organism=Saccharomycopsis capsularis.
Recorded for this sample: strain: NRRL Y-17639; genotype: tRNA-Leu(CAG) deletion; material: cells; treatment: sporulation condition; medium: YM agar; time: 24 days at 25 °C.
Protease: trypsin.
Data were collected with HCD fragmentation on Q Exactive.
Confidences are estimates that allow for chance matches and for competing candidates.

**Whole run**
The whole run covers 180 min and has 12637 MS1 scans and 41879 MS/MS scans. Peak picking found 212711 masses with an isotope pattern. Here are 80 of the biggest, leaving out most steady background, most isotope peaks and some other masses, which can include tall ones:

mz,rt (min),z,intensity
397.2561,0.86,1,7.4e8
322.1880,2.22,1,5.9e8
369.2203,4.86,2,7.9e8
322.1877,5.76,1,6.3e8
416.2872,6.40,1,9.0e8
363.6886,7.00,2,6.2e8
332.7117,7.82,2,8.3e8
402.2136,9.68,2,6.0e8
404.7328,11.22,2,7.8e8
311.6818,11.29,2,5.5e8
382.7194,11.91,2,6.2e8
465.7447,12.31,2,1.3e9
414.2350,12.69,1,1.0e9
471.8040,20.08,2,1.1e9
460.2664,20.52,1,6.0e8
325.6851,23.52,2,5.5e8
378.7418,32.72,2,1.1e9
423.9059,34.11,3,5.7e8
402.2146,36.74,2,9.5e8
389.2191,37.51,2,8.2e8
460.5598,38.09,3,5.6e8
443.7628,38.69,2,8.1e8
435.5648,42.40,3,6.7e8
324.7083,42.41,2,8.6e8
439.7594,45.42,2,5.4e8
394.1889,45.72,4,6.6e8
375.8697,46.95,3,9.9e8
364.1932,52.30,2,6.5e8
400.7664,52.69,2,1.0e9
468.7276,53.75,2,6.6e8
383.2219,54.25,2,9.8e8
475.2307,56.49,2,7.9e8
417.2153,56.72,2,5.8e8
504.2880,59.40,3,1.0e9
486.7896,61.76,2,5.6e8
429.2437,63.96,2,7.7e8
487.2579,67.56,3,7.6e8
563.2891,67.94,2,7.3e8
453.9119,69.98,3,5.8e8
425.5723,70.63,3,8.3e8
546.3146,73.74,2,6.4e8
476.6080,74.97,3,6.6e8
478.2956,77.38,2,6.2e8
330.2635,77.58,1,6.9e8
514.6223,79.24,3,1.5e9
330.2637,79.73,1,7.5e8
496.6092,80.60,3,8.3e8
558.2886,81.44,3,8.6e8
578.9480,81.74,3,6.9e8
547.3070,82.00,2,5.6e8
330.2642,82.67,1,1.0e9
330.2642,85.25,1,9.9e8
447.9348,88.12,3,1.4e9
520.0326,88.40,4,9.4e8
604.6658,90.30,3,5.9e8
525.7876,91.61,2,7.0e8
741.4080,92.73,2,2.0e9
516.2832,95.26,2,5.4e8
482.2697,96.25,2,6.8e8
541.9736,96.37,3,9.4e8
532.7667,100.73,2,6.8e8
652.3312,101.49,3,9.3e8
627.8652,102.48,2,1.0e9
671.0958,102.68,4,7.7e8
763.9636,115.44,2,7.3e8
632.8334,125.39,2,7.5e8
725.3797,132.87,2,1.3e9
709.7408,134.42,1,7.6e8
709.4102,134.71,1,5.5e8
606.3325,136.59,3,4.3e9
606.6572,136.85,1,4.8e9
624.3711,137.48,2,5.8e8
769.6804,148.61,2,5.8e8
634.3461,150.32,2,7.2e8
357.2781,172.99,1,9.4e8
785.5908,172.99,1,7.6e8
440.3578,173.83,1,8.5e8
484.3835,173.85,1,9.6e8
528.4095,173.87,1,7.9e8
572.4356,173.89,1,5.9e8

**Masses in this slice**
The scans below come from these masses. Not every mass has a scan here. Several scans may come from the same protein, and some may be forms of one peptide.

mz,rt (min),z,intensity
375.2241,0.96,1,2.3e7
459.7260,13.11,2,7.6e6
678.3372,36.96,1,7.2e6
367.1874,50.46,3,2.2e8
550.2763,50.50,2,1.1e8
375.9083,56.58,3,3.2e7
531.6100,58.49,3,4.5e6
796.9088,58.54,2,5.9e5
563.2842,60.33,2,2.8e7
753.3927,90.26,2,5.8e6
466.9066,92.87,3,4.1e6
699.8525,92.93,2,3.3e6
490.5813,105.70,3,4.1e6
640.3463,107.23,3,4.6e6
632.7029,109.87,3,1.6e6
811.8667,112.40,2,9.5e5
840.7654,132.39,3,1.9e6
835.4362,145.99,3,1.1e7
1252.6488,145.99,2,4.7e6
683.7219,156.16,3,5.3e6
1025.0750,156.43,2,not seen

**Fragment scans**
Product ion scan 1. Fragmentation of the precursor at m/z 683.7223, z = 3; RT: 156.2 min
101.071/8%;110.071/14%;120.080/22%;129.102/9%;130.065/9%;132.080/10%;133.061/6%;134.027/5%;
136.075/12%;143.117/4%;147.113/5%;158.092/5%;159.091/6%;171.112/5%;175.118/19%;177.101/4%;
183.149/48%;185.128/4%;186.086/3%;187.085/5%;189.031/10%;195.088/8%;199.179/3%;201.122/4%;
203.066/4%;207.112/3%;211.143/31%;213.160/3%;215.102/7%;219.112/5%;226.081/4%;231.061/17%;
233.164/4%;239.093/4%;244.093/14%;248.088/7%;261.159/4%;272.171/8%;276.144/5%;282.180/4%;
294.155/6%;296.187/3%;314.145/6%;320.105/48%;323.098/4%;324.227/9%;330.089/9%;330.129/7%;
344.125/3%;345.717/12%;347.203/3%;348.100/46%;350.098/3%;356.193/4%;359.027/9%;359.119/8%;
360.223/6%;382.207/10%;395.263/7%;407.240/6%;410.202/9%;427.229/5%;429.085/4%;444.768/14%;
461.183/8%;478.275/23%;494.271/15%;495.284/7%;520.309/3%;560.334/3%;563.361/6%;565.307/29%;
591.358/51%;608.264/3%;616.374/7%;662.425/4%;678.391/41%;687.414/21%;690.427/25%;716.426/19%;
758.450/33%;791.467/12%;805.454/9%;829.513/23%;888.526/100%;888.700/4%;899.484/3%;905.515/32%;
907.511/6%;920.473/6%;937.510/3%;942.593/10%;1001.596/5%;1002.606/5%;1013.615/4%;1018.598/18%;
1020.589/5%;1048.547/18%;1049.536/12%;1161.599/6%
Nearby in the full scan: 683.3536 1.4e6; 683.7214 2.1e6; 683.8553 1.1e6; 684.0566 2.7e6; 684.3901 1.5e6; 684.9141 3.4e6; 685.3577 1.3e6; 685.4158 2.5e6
Marked peaks: y(1) = 175.118, y(3) = 347.203, y(4) = 494.271, y(5) = 565.307, y(6) = 678.391, y(7) = 791.467, y(8) = 888.526, y(8)²⁺ = 444.768, b(2) = 195.088, b(3) = 294.155, b(4) = 407.240, b(5) = 478.275, b(6) = 591.358, b(6)²⁺ = 296.187, b(7) = 690.427, b(7)²⁺ = 345.717, b(8) = 805.454, b(9) = 920.473, b(10) = 1048.547, y(1)-NH3 = 158.092, b(3)-H2O = 276.144, a(6) = 563.361, int(LPI) = 324.227, int(VDD) = 330.129, int(DDQ) = 359.119, int(PIIA) = 395.263, Imm-Q = 101.071, Imm-H = 110.071, Imm-F = 120.080
Sequences that fit:
* HGVLALVDDQLPIIAFATR (99%)
Source protein: glutamine--fructose-6-phosphate transaminase (isomerizing) (DASC09_026500, A0AAV5QLC1, Saccharomycopsis crataegensis)

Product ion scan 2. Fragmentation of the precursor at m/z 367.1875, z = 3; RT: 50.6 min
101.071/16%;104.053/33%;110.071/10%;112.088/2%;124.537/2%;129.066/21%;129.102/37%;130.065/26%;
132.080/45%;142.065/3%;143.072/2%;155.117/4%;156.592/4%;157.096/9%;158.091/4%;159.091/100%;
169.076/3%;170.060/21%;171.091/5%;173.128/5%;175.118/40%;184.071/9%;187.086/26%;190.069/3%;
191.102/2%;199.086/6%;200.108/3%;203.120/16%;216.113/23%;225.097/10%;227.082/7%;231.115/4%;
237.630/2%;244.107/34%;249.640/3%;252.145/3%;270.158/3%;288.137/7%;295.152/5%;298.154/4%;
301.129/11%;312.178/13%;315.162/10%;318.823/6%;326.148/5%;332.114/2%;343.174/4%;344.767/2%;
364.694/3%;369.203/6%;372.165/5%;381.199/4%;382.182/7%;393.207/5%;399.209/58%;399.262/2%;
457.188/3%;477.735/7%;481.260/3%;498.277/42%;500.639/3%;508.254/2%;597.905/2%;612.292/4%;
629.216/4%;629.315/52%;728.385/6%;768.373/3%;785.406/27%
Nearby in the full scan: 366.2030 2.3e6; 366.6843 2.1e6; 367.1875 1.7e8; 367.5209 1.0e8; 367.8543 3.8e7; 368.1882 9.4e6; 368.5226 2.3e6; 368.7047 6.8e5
Marked peaks: y(1) = 175.118, y(2) = 312.178, y(2)²⁺ = 156.592, y(3) = 399.209, y(3)²⁺ = 200.108, y(4) = 498.277, y(4)²⁺ = 249.640, y(5) = 629.315, y(5)²⁺ = 315.162, y(6) = 728.385, y(6)²⁺ = 364.694, y(7) = 785.406, y(7)²⁺ = 393.207, b(2) = 129.066, b(4) = 372.165, y(1)-NH3 = 158.091, y(2)-NH3 = 295.152, y(3)-H2O = 381.199, y(3)-NH3 = 382.182, y(3)-H2O²⁺ = 191.102, y(5)-NH3 = 612.292, y(7)-NH3 = 768.373, y(8)-NH3²⁺ = 477.735, a(2) = 101.071, int(GV-CO) = 129.102, int(GV) = 157.096, int(VM-CO) = 203.120, int(GW-CO) = 216.113, int(SH) = 225.097, int(VM) = 231.115, int(GW) = 244.107, int(GVM) = 288.137, int(GWG) = 301.129, int(WGV) = 343.174, Imm-M = 104.053, Imm-H = 110.071, Imm-R-NH3 = 112.088, Imm-W = 159.091
Sequences that fit:
* AGWGVMVSHR (99%)
Source protein: phosphopyruvate hydratase (DASC09_020680, A0AAV5QIS0, Saccharomycopsis crataegensis)

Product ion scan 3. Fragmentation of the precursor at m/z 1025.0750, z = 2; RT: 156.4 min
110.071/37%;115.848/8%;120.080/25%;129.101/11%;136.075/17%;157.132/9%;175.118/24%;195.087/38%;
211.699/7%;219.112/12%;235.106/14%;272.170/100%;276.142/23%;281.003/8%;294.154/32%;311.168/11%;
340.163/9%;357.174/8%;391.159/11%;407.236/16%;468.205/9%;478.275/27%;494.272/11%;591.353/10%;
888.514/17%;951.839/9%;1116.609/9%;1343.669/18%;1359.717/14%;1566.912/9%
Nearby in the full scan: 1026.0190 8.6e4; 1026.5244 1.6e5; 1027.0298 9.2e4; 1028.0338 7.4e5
The same neutral mass as scan 1, at another charge and at about the same time. Recurring here: scan 1's b(2), b(3), b(4), b(5), b(6), y(1), y(4) and y(8).
Marked peaks: y(1) = 175.118, y(4) = 494.272, y(8) = 888.514, y(12) = 1359.717, b(2) = 195.087, b(3) = 294.154, b(4) = 407.236, b(5) = 478.275, b(6) = 591.353, b(3)-H2O = 276.142, int(AF) = 219.112, int(DQL) = 357.174, Imm-H = 110.071, Imm-F = 120.080
Sequences that fit:
* HGVLALVDDQLPIIAFATR (99%)
Source protein: glutamine--fructose-6-phosphate transaminase (isomerizing) (DASC09_026500, A0AAV5QLC1, Saccharomycopsis crataegensis)

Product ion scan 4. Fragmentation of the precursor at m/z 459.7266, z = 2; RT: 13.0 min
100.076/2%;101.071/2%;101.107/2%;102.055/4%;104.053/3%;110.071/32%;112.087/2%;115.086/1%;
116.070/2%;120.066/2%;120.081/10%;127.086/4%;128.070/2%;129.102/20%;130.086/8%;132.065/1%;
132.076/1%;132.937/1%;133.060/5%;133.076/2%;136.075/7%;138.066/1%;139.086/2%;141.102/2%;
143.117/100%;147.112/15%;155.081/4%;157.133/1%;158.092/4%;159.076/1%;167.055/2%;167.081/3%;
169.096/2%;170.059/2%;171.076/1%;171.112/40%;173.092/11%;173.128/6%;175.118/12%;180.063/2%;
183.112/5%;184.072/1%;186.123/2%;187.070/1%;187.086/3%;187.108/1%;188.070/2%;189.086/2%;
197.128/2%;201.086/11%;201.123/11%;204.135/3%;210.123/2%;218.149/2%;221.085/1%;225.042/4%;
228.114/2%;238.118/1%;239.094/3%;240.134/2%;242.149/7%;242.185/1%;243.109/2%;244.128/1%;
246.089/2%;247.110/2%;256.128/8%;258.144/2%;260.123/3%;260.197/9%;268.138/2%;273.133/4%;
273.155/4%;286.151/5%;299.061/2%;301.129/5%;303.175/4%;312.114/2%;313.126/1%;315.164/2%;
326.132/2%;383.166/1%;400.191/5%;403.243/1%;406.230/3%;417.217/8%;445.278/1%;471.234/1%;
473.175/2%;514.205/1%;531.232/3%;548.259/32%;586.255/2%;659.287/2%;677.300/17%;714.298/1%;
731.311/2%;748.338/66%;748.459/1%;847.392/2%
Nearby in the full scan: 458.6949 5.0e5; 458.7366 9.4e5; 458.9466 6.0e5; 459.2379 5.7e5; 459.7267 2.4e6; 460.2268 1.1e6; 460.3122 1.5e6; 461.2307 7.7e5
Marked peaks: y(1) = 175.118, y(2) = 303.175, y(3) = 417.217, y(4) = 548.259, y(5) = 677.300, y(6) = 748.338, b(2) = 171.112, b(3) = 242.149, y(1)-NH3 = 158.092, y(2)-NH3 = 286.151, y(3)-NH3 = 400.191, y(4)-NH3 = 531.232, y(5)-H2O = 659.287, y(6)-NH3 = 731.311, a(2) = 143.117, int(AE-CO) = 173.092, int(AE) = 201.086, int(NQ) = 243.109, int(MN) = 246.089, Imm-Q = 101.071, Imm-E = 102.055, Imm-M = 104.053, Imm-R-NH3 = 112.087
Sequences that fit:
* AVAEMNQR (99%)
Source protein: Polyadenylate-binding protein (DASC09_002680, A0AAV5QDP0, Saccharomycopsis crataegensis)

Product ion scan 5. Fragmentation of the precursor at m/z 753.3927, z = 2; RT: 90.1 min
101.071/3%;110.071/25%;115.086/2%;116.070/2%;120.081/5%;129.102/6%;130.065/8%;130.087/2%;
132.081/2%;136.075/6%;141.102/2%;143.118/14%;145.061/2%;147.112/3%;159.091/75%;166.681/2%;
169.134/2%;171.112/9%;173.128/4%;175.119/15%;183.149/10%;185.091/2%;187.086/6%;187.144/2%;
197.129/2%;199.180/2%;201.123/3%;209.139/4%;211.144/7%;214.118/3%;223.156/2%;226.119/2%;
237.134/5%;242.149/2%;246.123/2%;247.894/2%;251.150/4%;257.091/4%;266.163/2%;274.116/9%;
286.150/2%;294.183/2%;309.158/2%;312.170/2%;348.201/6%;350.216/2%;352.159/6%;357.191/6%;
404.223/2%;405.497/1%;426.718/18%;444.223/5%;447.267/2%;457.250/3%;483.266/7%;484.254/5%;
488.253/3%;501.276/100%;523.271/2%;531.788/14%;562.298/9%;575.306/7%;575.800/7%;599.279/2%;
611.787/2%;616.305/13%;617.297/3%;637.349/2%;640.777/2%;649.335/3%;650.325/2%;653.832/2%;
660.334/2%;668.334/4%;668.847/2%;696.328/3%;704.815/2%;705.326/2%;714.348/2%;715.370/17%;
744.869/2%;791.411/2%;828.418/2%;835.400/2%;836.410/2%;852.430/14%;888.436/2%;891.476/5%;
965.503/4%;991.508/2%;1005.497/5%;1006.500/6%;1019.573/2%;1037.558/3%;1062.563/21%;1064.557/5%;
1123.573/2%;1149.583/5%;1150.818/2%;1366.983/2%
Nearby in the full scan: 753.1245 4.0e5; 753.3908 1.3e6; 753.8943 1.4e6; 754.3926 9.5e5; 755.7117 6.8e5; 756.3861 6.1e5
Marked peaks: none made
Sequences that fit: unassigned

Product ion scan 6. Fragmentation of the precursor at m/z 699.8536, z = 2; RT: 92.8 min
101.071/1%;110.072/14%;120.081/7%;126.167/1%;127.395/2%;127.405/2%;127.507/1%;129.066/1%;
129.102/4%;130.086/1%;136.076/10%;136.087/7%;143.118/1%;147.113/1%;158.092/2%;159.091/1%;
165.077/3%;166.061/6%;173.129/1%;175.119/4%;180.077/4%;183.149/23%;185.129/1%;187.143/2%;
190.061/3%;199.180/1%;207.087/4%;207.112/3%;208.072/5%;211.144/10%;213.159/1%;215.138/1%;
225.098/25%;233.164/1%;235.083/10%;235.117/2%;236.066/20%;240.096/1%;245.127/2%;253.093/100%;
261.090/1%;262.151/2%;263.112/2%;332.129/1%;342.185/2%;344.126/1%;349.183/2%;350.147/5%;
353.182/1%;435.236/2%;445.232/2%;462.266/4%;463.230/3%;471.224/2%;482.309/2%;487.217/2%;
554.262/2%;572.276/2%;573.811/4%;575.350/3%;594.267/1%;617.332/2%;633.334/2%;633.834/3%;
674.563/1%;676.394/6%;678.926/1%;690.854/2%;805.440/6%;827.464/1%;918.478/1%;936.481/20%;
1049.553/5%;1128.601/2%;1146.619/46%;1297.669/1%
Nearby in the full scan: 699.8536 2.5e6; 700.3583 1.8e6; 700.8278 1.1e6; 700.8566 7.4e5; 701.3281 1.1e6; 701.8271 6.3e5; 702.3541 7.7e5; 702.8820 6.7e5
Marked peaks: y(1) = 175.119, y(2) = 262.151, y(3) = 349.183, y(4) = 462.266, y(5) = 575.350, y(6) = 676.394, y(7) = 805.440, y(8) = 936.481, y(10) = 1146.619, y(10)²⁺ = 573.811, b(2) = 253.093, b(3) = 350.147, b(4) = 463.230, b(5) = 594.267, y(1)-NH3 = 158.092, y(2)-NH3 = 245.127, y(8)-H2O = 918.478, y(10)-H2O = 1128.601, y(11)-H2O²⁺ = 633.334, y(11)-NH3²⁺ = 633.834, b(2)-H2O = 235.083, a(2) = 225.098, a(4) = 435.236, precursor-H2O²⁺ = 690.854, int(PI-CO) = 183.149, int(TI-CO) = 187.143, int(PI) = 211.144, int(TI) = 215.138, int(HP) = 235.117, int(ME) = 261.090, int(PIM) = 342.185, int(PIME) = 471.224, int(PIMET) = 572.276, Imm-H = 110.072
Sequences that fit:
* DHPIMETILSSR (99%)
Source protein: rRNA-processing protein (DASC09_031760, A0AAV5QMQ4, Saccharomycopsis crataegensis)

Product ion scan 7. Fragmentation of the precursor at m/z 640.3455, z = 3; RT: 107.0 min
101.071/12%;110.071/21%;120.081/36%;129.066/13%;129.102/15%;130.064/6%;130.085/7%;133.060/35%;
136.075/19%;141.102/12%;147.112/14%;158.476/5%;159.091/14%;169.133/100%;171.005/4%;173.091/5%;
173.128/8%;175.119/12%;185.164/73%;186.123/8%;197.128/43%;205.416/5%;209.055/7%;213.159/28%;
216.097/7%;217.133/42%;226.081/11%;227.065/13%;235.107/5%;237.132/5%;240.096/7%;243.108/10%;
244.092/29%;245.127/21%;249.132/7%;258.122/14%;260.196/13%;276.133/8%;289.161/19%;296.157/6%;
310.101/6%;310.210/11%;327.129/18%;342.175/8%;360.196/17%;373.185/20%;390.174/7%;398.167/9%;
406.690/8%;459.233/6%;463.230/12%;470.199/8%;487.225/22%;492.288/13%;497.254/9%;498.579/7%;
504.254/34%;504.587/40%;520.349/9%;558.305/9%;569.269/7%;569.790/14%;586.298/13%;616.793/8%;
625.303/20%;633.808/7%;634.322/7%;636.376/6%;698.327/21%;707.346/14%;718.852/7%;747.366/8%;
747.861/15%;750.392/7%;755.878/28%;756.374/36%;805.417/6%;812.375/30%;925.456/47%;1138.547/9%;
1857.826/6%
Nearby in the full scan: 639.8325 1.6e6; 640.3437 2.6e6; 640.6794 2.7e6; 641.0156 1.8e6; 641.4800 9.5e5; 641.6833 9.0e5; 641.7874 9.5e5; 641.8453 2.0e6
Marked peaks: y(1) = 175.119, y(3) = 289.161, y(4) = 360.196, y(5) = 497.254, y(5)²⁺ = 249.132, y(8) = 698.327, y(9) = 812.375, y(9)²⁺ = 406.690, y(10) = 925.456, y(10)²⁺ = 463.230, y(12)²⁺ = 569.790, y(13)²⁺ = 633.808, y(14)²⁺ = 707.346, y(15)²⁺ = 755.878, y(16)²⁺ = 805.417, b(2) = 213.159, b(3) = 310.210, y(11)-NH3²⁺ = 504.254, y(13)-NH3²⁺ = 625.303, y(15)-NH3²⁺ = 747.366, a(2) = 185.164, int(QNV) = 342.175, int(PFQ) = 373.185, int(FQN) = 390.174, int(PFQN) = 487.225, int(PFQNV) = 586.298, Imm-Q = 101.071, Imm-H = 110.071, Imm-F = 120.081, y(15)²⁺ iso1 = 756.374
Sequences that fit:
* VLPVPFQNVLNGGSHAGGR (99%)
Source protein: phosphopyruvate hydratase (DASC09_020680, A0AAV5QIS0, Saccharomycopsis crataegensis)

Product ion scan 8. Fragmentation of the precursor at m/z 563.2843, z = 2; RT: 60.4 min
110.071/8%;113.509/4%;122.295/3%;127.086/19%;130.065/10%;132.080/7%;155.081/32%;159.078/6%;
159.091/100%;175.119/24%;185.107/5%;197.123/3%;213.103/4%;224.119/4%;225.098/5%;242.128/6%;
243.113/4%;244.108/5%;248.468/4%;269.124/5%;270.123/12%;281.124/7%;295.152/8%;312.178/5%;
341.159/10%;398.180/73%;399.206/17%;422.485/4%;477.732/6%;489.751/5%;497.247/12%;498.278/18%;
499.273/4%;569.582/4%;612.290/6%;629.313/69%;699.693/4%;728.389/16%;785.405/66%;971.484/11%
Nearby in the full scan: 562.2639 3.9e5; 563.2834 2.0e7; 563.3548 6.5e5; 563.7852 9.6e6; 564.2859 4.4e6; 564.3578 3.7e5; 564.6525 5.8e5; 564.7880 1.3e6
Compared with scan 2, this peptide measures about 26.01 Da heavier. Recurring here: scan 2's y(1), y(2), y(3), y(4), y(5), y(6) and y(7). Shifted by that mass: that scan's b(2) to 155.081, b(4) to 398.180.
Marked peaks: y(1) = 175.119, y(2) = 312.178, y(3) = 399.206, y(4) = 498.278, y(5) = 629.313, y(6) = 728.389, y(7) = 785.405, y(8) = 971.484, b(2) = 155.081, b(3) = 341.159, b(4) = 398.180, b(5) = 497.247, y(2)-NH3 = 295.152, y(5)-NH3 = 612.290, y(8)-NH3²⁺ = 477.732, a(2) = 127.086, int(SH) = 225.098, int(GW) = 244.108, Imm-H = 110.071, Imm-W = 159.091
Sequences that fit:
* [Delta:H(2)C(2)]-AGWGVMVSHR (90%)
Source protein: phosphopyruvate hydratase (DASC09_020680, A0AAV5QIS0, Saccharomycopsis crataegensis)

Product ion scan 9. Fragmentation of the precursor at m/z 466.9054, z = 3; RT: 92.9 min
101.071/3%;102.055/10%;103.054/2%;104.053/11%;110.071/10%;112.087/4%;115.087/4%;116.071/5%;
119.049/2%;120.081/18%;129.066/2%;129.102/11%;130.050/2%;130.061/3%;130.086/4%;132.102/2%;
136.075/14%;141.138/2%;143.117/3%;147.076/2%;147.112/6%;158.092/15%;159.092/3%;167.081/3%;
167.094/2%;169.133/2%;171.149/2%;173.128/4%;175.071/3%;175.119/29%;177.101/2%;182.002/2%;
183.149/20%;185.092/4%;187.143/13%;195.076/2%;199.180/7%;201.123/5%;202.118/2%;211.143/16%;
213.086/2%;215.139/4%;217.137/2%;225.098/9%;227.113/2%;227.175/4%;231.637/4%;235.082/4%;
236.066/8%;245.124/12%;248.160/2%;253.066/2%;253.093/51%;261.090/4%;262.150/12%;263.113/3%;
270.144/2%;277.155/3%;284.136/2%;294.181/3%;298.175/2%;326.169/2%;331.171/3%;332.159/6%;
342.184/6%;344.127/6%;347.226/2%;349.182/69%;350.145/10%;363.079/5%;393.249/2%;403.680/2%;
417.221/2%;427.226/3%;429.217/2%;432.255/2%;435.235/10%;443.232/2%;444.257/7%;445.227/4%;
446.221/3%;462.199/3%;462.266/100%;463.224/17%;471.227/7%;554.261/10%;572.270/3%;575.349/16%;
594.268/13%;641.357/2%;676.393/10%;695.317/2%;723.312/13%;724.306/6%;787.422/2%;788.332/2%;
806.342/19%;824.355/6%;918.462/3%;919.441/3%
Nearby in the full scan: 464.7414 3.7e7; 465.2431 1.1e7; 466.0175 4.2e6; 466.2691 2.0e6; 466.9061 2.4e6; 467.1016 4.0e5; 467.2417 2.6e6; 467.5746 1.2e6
The same neutral mass as scan 6, in a different charge state and at about the same time. Shared peaks include that scan's b(4), b(5), y(1), y(2), y(3), y(4), y(5) and y(6).
Marked peaks: y(1) = 175.119, y(2) = 262.150, y(3) = 349.182, y(4) = 462.266, y(4)²⁺ = 231.637, y(5) = 575.349, y(6) = 676.393, b(2) = 253.093, b(3) = 350.145, b(4) = 463.224, b(5) = 594.268, b(6) = 723.312, b(7) = 824.355, y(1)-NH3 = 158.092, y(2)-NH3 = 245.124, y(3)-H2O = 331.171, y(3)-NH3 = 332.159, y(4)-H2O = 444.257, y(7)-H2O = 787.422, y(8)-H2O = 918.462, b(2)-H2O = 235.082, b(7)-H2O = 806.342, b(7)-H2O²⁺ = 403.680, a(2) = 225.098, a(4) = 435.235, a(6) = 695.317, int(SS-CO) = 147.076, int(LS-CO) = 173.128, int(SS) = 175.071, int(PI-CO) = 183.149, int(TI-CO) = 187.143, int(IL-CO) = 199.180, int(LS) = 201.123, int(PI) = 211.143, int(TI) = 215.139, int(IL) = 227.175, int(ME) = 261.090, int(PIM) = 342.184, int(PIME) = 471.227, int(PIMET) = 572.270, Imm-E = 102.055, Imm-M = 104.053, Imm-H = 110.071, Imm-R-NH3 = 112.087
Sequences that fit:
* DHPIMETILSSR (99%)
Source protein: rRNA-processing protein (DASC09_031760, A0AAV5QMQ4, Saccharomycopsis crataegensis)

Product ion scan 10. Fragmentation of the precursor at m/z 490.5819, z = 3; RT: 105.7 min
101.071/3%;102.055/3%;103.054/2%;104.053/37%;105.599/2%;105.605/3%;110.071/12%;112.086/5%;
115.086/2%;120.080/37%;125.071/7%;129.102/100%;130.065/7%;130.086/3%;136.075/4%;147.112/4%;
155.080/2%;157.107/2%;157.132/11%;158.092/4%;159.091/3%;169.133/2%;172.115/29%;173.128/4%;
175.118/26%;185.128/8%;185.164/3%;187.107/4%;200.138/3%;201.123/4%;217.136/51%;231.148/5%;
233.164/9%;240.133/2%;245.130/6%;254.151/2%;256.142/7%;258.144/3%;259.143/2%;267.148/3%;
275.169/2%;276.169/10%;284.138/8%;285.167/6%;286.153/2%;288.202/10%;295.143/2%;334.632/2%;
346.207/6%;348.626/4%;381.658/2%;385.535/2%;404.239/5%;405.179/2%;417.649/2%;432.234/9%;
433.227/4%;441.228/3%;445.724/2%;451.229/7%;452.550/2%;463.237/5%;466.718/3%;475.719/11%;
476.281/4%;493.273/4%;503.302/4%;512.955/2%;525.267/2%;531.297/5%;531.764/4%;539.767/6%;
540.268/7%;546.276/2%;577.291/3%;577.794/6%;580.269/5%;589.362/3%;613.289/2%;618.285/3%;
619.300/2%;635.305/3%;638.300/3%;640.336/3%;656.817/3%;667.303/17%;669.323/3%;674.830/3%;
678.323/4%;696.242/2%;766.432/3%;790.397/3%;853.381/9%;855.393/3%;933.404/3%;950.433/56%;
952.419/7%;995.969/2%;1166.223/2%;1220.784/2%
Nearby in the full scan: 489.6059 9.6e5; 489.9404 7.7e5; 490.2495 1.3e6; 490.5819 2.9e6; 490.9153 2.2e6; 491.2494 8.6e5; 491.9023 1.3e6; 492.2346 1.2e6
Marked peaks: y(1) = 175.118, y(3) = 451.229, y(4) = 580.269, y(5) = 667.303, y(6) = 853.381, y(7) = 950.433, y(7)²⁺ = 475.719, y(8)²⁺ = 539.767, b(2) = 245.130, y(1)-H2O = 157.107, y(1)-NH3 = 158.092, y(2)-H2O = 286.153, y(7)-NH3 = 933.404, y(7)-H2O²⁺ = 466.718, a(2) = 217.136, Imm-E = 102.055, Imm-M = 104.053, Imm-R-NH3 = 112.086, Imm-F = 120.080, Imm-W = 159.091, y(8)²⁺ iso1 = 540.268
Sequences that fit:
* MLFKPWSEFER (99%)
Source protein: Proteasome assembly chaperone 1 (DASC09_001740, A0AAV5QES9, Saccharomycopsis crataegensis)

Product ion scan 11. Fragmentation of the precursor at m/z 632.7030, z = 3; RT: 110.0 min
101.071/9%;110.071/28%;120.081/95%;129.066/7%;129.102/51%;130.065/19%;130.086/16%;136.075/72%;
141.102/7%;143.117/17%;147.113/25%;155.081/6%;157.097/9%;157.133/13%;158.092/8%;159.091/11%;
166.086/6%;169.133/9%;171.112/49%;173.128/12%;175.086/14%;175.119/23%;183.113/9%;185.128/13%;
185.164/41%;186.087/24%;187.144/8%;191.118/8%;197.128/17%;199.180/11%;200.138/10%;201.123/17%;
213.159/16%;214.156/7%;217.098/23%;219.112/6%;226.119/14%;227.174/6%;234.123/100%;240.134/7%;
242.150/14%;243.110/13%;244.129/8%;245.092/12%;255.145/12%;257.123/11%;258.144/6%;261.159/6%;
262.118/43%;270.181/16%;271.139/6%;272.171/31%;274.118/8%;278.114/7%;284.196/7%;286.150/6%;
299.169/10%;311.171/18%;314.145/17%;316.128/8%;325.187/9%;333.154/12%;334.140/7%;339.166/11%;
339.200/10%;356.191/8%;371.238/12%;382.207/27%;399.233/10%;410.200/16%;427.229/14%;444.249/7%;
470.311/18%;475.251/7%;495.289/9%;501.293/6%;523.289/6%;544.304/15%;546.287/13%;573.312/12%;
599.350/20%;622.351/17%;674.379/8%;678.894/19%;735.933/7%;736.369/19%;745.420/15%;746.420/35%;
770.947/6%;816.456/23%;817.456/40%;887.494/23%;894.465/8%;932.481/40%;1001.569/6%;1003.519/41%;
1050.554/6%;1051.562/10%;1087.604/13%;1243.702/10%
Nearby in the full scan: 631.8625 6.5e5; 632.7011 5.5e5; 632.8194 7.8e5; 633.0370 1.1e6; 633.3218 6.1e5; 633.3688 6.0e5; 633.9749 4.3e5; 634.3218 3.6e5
Marked peaks: y(1) = 147.113, y(5) = 475.251, y(6) = 546.287, y(7) = 674.379, y(8) = 745.420, y(9) = 816.456, y(10) = 887.494, y(10)²⁺ = 444.249, y(12) = 1087.604, y(12)²⁺ = 544.304, y(14) = 1243.702, y(14)²⁺ = 622.351, y(15)²⁺ = 678.894, y(17)²⁺ = 770.947, b(2) = 171.112, b(3) = 242.150, b(4) = 356.191, b(5) = 427.229, y(1)-H2O = 129.102, y(1)-NH3 = 130.086, y(2)-H2O = 258.144, b(4)-NH3 = 339.166, b(5)-NH3 = 410.200, b(6)-NH3 = 523.289, a(2) = 143.117, a(3) = 214.156, a(5) = 399.233, int(GVS-H2O) = 226.119, int(GAN) = 243.110, int(GVS) = 244.129, int(ANA) = 257.123, int(LGV) = 270.181, int(AGAA) = 271.139, int(ILG) = 284.196, int(NAI) = 299.169, int(GANA) = 314.145
Sequences that fit:
* LGANAILGVSLAAAKAGAAEK (99%)
Source protein: phosphopyruvate hydratase (DASC09_020680, A0AAV5QIS0, Saccharomycopsis crataegensis)

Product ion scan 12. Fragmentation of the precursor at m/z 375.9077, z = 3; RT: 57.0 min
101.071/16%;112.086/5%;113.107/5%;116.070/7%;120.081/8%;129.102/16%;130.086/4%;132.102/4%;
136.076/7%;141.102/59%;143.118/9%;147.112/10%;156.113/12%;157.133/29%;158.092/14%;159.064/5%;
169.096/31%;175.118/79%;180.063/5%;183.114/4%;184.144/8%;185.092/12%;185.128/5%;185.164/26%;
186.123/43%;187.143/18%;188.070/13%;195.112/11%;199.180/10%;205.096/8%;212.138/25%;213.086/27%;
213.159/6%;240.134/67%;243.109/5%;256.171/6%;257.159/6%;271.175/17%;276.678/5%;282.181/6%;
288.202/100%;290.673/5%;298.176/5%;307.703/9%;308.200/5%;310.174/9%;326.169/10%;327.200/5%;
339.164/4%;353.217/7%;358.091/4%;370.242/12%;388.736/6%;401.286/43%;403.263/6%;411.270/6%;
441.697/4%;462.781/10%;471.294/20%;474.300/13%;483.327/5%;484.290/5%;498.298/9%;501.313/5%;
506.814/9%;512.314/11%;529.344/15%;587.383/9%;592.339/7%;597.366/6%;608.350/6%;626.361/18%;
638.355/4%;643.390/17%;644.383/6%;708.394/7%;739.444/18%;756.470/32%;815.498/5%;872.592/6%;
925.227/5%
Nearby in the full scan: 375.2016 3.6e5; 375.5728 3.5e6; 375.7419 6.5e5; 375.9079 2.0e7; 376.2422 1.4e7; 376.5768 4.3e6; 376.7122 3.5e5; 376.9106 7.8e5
Marked peaks: y(1) = 175.118, y(2) = 288.202, y(3) = 401.286, y(4) = 529.344, y(5) = 643.390, y(6) = 756.470, y(7)²⁺ = 471.294, y(8)²⁺ = 506.814, b(2) = 185.128, b(3) = 370.242, b(4) = 483.327, b(5) = 597.366, y(1)-NH3 = 158.092, y(2)-NH3 = 271.175, y(4)-NH3 = 512.314, y(5)-NH3 = 626.361, y(6)-NH3 = 739.444, y(7)-NH3²⁺ = 462.781, y(8)-NH3²⁺ = 498.298, b(3)-NH3 = 353.217, b(5)-NH3²⁺ = 290.673, b(6)-NH3 = 708.394, a(2) = 157.133, int(NQ) = 243.109, int(AK[Carbamidomethyl]) = 257.159, Imm-Q = 101.071, Imm-R-NH3 = 112.086
Sequences that fit:
* LAK[Carbamidomethyl]LNQILR (70%)
* LAK[Carbamidomethyl]LNQLLR (15%)
The sequence fits with Ile and with Leu.
Source protein: phosphopyruvate hydratase (DASC09_020680, A0AAV5QIS0, Saccharomycopsis crataegensis)

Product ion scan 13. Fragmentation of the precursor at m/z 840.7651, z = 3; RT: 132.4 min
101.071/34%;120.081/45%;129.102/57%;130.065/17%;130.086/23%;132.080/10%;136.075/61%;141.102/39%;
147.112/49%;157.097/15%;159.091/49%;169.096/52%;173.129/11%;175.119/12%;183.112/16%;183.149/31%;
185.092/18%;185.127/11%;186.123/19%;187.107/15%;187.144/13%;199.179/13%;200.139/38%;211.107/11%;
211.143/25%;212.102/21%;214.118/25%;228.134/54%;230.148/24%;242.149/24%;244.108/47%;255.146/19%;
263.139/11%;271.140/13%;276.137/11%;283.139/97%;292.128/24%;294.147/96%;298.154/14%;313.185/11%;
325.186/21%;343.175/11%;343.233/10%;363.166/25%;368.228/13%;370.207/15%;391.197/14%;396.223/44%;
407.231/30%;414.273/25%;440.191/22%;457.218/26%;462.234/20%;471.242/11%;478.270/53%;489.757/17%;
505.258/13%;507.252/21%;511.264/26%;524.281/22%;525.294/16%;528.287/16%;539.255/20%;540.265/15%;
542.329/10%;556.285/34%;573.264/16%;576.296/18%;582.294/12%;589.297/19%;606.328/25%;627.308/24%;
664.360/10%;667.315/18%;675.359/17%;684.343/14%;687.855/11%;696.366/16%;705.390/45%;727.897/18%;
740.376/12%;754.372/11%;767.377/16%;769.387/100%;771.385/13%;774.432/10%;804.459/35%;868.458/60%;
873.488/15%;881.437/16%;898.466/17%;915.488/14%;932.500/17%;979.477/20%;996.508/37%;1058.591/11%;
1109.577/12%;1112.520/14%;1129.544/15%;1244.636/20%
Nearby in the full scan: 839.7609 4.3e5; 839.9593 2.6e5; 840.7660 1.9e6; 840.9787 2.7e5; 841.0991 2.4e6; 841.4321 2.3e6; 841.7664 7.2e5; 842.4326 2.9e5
Marked peaks: y(1) = 147.112, y(2) = 294.147, y(3) = 407.231, y(4) = 478.270, y(5) = 606.328, y(6) = 769.387, y(7) = 868.458, y(8) = 996.508, y(12)²⁺ = 696.366, b(2) = 244.108, b(3) = 343.175, b(4) = 457.218, b(5) = 556.285, b(6) = 684.343, b(8) = 898.466, b(11) = 1129.544, y(1)-H2O = 129.102, y(1)-NH3 = 130.086, y(2)-CH4SO = 230.148, y(2)-H2O = 276.137, y(3)-CH4SO = 343.233, y(5)-CH4SO = 542.329, y(5)-NH3 = 589.297, y(6)-CH4SO = 705.390, y(7)-CH4SO = 804.459, y(8)-NH3 = 979.477, y(12)-NH3²⁺ = 687.855, b(4)-NH3 = 440.191, b(5)-NH3 = 539.255, b(6)-NH3 = 667.315, b(7)-H2O = 767.377, b(8)-NH3 = 881.437, b(11)-NH3 = 1112.520, a(5) = 528.287, int(GVN) = 271.140, int(PAN) = 283.139, int(VNV) = 313.185, int(YQA) = 363.166, int(GVNV) = 370.207, int(QVY) = 391.197, int(PANL) = 396.223, int(VYQA) = 462.234, int(PANLQ) = 524.281, Imm-Q = 101.071, Imm-Y = 136.075, Imm-W = 159.091
Sequences that fit:
* WGVNVQTLSGSPANLQVYQAIM[Oxidation]K (99%)
Source protein: Serine hydroxymethyltransferase (DASC09_043300, A0AAV5QR33, Saccharomycopsis crataegensis)

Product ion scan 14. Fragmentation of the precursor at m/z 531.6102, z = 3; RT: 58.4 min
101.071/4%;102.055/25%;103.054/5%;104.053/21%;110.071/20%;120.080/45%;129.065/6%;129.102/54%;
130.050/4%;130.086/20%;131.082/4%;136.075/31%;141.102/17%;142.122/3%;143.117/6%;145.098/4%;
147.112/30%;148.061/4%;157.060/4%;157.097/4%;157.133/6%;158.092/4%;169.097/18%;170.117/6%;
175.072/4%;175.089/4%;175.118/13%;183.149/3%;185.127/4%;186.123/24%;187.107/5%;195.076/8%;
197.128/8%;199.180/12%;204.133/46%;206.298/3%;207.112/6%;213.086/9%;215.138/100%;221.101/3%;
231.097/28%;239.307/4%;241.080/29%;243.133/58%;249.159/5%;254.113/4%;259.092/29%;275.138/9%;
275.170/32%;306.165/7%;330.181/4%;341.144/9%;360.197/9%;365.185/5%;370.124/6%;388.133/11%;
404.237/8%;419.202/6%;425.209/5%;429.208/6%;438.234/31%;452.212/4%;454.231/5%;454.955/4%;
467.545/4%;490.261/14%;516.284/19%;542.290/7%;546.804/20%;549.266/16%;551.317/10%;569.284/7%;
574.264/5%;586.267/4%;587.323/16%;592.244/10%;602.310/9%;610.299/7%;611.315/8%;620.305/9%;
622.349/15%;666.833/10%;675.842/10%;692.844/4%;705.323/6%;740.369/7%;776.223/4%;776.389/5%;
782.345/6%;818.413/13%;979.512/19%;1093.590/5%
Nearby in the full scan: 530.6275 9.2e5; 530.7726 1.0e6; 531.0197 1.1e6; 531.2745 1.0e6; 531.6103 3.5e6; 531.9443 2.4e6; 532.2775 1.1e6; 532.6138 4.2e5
Marked peaks: y(1) = 147.112, y(2) = 204.133, y(3) = 275.170, y(4) = 438.234, y(5) = 551.317, y(6) = 622.349, y(7)²⁺ = 404.237, y(9) = 979.512, y(9)²⁺ = 490.261, y(10)²⁺ = 546.804, y(11)²⁺ = 611.315, y(12)²⁺ = 675.842, y(13)²⁺ = 740.369, b(2) = 243.133, y(1)-H2O = 129.102, y(1)-NH3 = 130.086, y(2)-H2O = 186.123, y(2)-NH3 = 187.107, y(11)-H2O²⁺ = 602.310, y(12)-H2O²⁺ = 666.833, b(10)-H2O²⁺ = 569.284, a(2) = 215.138, int(AG-CO) = 101.071, int(AG) = 129.065, int(AI-CO) = 157.133, int(AI) = 185.127, int(EE-CO) = 231.097, int(EE-H2O) = 241.080, int(EE) = 259.092, int(EEE-H2O) = 370.124, int(EEE) = 388.133, int(GDK[Carbamidomethyl]A) = 429.208, Imm-E = 102.055, Imm-Y = 136.075
Sequences that fit:
* IEEELGDK[Carbamidomethyl]AIYAGK (90%)
Source protein: phosphopyruvate hydratase (DASC09_020680, A0AAV5QIS0, Saccharomycopsis crataegensis)

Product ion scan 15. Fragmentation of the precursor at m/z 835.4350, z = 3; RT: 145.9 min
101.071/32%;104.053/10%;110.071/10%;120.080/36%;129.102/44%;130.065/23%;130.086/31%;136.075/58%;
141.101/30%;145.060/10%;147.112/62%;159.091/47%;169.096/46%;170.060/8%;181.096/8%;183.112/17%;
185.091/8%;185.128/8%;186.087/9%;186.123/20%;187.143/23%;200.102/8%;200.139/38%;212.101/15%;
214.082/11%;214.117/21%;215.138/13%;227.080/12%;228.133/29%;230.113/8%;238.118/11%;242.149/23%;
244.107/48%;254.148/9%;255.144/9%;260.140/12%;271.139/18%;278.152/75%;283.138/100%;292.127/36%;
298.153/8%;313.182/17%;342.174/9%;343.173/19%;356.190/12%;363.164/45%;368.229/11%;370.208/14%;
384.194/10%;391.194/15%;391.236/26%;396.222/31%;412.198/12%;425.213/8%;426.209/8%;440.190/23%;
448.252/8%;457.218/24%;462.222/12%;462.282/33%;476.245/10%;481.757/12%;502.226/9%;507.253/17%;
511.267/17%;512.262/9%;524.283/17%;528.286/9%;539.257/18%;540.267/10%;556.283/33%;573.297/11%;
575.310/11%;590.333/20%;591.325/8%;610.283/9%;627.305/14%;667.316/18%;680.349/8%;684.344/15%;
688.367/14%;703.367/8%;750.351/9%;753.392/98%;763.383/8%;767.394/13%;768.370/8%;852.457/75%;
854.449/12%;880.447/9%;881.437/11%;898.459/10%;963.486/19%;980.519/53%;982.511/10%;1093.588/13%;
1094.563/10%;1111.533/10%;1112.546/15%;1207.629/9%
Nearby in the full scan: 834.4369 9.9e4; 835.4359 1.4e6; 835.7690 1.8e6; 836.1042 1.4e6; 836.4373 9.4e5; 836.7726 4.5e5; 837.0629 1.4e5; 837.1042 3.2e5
Compared with scan 13, the neutral mass is about 15.99 Da lighter. The peaks in common include that scan's b(2), b(3), b(4), b(5), b(6) and y(1). Moved by the same mass: that scan's y(2) to 278.152, y(3) to 391.236, y(5) to 590.333, y(6) to 753.392, y(7) to 852.457.
Marked peaks: y(1) = 147.112, y(2) = 278.152, y(3) = 391.236, y(5) = 590.333, y(6) = 753.392, y(7) = 852.457, y(8) = 980.519, y(9) = 1093.588, y(10) = 1207.629, y(12)²⁺ = 688.367, b(2) = 244.107, b(3) = 343.173, b(4) = 457.218, b(5) = 556.283, b(6) = 684.344, y(1)-H2O = 129.102, y(1)-NH3 = 130.086, y(2)-H2O = 260.140, y(5)-NH3 = 573.297, y(8)-NH3 = 963.486, b(4)-NH3 = 440.190, b(5)-NH3 = 539.257, b(6)-NH3 = 667.316, b(7)-NH3 = 768.370, b(8)-NH3 = 881.437, b(11)-H2O = 1111.533, b(11)-NH3 = 1112.546, a(5) = 528.286, int(PA-CO) = 141.101, int(SG) = 145.060, int(PA) = 169.096, int(SP) = 185.091, int(AI) = 185.128, int(AN) = 186.087, int(VN-CO) = 186.123, int(TL-CO) = 187.143, int(QA) = 200.102, int(VQ-CO) = 200.139, int(QT-H2O) = 212.101, int(VN) = 214.117, int(TL) = 215.138, int(VQ) = 228.133, int(QT) = 230.113, int(LQ) = 242.149, int(GVN) = 271.139, int(PAN) = 283.138, int(YQ) = 292.127, int(NVQ) = 342.174, int(NLQ) = 356.190, int(YQA) = 363.164, int(GVNV) = 370.208, int(QVY) = 391.194, int(PANL) = 396.222, int(YQAI) = 476.245, int(PANLQ) = 524.283, Imm-Q = 101.071, Imm-M = 104.053, Imm-Y = 136.075, Imm-W = 159.091
Sequences that fit:
* WGVNVQTLSGSPANLQVYQAIMK (99%)
Source protein: Serine hydroxymethyltransferase (DASC09_043300, A0AAV5QR33, Saccharomycopsis crataegensis)

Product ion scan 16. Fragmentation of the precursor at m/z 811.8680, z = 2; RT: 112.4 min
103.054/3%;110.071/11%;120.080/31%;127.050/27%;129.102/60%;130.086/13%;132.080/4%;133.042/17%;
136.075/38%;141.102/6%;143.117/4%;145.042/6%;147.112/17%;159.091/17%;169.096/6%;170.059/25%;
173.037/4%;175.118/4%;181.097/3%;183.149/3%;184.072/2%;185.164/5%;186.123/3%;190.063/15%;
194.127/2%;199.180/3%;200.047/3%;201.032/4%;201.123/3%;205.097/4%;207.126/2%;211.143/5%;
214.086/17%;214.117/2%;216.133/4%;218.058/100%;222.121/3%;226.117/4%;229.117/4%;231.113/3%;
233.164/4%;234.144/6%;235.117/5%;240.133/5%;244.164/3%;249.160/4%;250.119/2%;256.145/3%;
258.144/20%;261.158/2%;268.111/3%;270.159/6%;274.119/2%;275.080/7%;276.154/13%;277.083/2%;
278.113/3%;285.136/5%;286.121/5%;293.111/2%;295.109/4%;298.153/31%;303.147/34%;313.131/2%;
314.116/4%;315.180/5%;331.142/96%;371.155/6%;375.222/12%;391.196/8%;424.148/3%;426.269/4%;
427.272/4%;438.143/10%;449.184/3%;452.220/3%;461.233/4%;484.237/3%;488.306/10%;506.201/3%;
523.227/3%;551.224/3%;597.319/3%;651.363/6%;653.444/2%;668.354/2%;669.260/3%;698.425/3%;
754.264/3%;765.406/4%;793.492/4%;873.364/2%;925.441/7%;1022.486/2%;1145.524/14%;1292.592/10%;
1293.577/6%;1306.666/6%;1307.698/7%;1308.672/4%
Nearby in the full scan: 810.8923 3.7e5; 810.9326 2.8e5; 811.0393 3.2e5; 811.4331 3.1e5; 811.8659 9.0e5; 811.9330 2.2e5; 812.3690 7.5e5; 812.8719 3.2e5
Marked peaks: y(1) = 147.112, y(2) = 276.154, y(3) = 375.222, y(4) = 488.306, y(5) = 651.363, y(6) = 765.406, y(7) = 925.441, y(9) = 1145.524, y(10) = 1292.592, b(2) = 218.058, b(3) = 331.142, y(1)-H2O = 129.102, y(1)-NH3 = 130.086, y(2)-H2O = 258.144, b(2)-H2O = 200.047, b(3)-H2O = 313.131, a(1) = 133.042, a(2) = 190.063, a(3) = 303.147, int(VE-CO) = 201.123, int(FG) = 205.097, int(VE) = 229.117, int(IF-CO) = 233.164, int(NY-CO) = 250.119, int(IF) = 261.158, int(C[Carbamidomethyl]N) = 275.080, int(NY) = 278.113, int(NYL) = 391.196, int(YC[Carbamidomethyl]N) = 438.143, int(C[Carbamidomethyl]NYL) = 551.224, Imm-F = 120.080, Imm-Y = 136.075
Sequences that fit:
* C[Carbamidomethyl]GIFGYC[Carbamidomethyl]NYLVEK (99%)
Source protein: glutamine--fructose-6-phosphate transaminase (isomerizing) (DASC09_026500, A0AAV5QLC1, Saccharomycopsis crataegensis)

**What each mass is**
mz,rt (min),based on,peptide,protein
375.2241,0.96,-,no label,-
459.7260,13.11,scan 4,AVAEMNQR,Polyadenylate-binding protein (A0AAV5QDP0)
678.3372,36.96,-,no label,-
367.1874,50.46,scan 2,AGWGVMVSHR,phosphopyruvate hydratase (A0AAV5QIS0)
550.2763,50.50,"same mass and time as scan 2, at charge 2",AGWGVMVSHR,phosphopyruvate hydratase (A0AAV5QIS0)
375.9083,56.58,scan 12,LAK[Carbamidomethyl]LNQILR (I or L uncertain),phosphopyruvate hydratase (A0AAV5QIS0)
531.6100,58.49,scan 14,IEEELGDK[Carbamidomethyl]AIYAGK,phosphopyruvate hydratase (A0AAV5QIS0)
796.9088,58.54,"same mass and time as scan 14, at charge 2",IEEELGDK[Carbamidomethyl]AIYAGK,phosphopyruvate hydratase (A0AAV5QIS0)
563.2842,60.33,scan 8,[Delta:H(2)C(2)]-AGWGVMVSHR,phosphopyruvate hydratase (A0AAV5QIS0)
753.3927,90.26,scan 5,no label,-
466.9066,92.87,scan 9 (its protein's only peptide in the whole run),DHPIMETILSSR,rRNA-processing protein (A0AAV5QMQ4) (rests on one peptide)
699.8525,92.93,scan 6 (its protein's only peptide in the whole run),DHPIMETILSSR,rRNA-processing protein (A0AAV5QMQ4) (rests on one peptide)
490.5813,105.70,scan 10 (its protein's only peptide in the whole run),MLFKPWSEFER,Proteasome assembly chaperone 1 (A0AAV5QES9) (rests on one peptide)
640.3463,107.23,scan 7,VLPVPFQNVLNGGSHAGGR,phosphopyruvate hydratase (A0AAV5QIS0)
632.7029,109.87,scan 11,LGANAILGVSLAAAKAGAAEK,phosphopyruvate hydratase (A0AAV5QIS0)
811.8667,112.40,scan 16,C[Carbamidomethyl]GIFGYC[Carbamidomethyl]NYLVEK,glutamine--fructose-6-phosphate transaminase (isomerizing) (A0AAV5QLC1)
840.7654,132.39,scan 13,WGVNVQTLSGSPANLQVYQAIM[Oxidation]K,Serine hydroxymethyltransferase (A0AAV5QR33)
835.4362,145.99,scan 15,WGVNVQTLSGSPANLQVYQAIMK,Serine hydroxymethyltransferase (A0AAV5QR33)
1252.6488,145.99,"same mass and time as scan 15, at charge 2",WGVNVQTLSGSPANLQVYQAIMK,Serine hydroxymethyltransferase (A0AAV5QR33)
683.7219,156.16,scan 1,HGVLALVDDQLPIIAFATR,glutamine--fructose-6-phosphate transaminase (isomerizing) (A0AAV5QLC1)
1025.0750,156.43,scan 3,HGVLALVDDQLPIIAFATR,glutamine--fructose-6-phosphate transaminase (isomerizing) (A0AAV5QLC1)

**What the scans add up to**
- Scans 1, 3 and 16: 2 peptides of glutamine--fructose-6-phosphate transaminase (isomerizing) (DASC09_026500, A0AAV5QLC1, Saccharomycopsis crataegensis). These scans cover residues 2-14 and 594-612 of its 699 residues.
- Scans 2, 7, 8, 11, 12 and 14: 5 peptides of phosphopyruvate hydratase (DASC09_020680, A0AAV5QIS0, Saccharomycopsis crataegensis). These scans cover residues 106-126, 145-163, 365-374 and 406-428 of its 436 residues.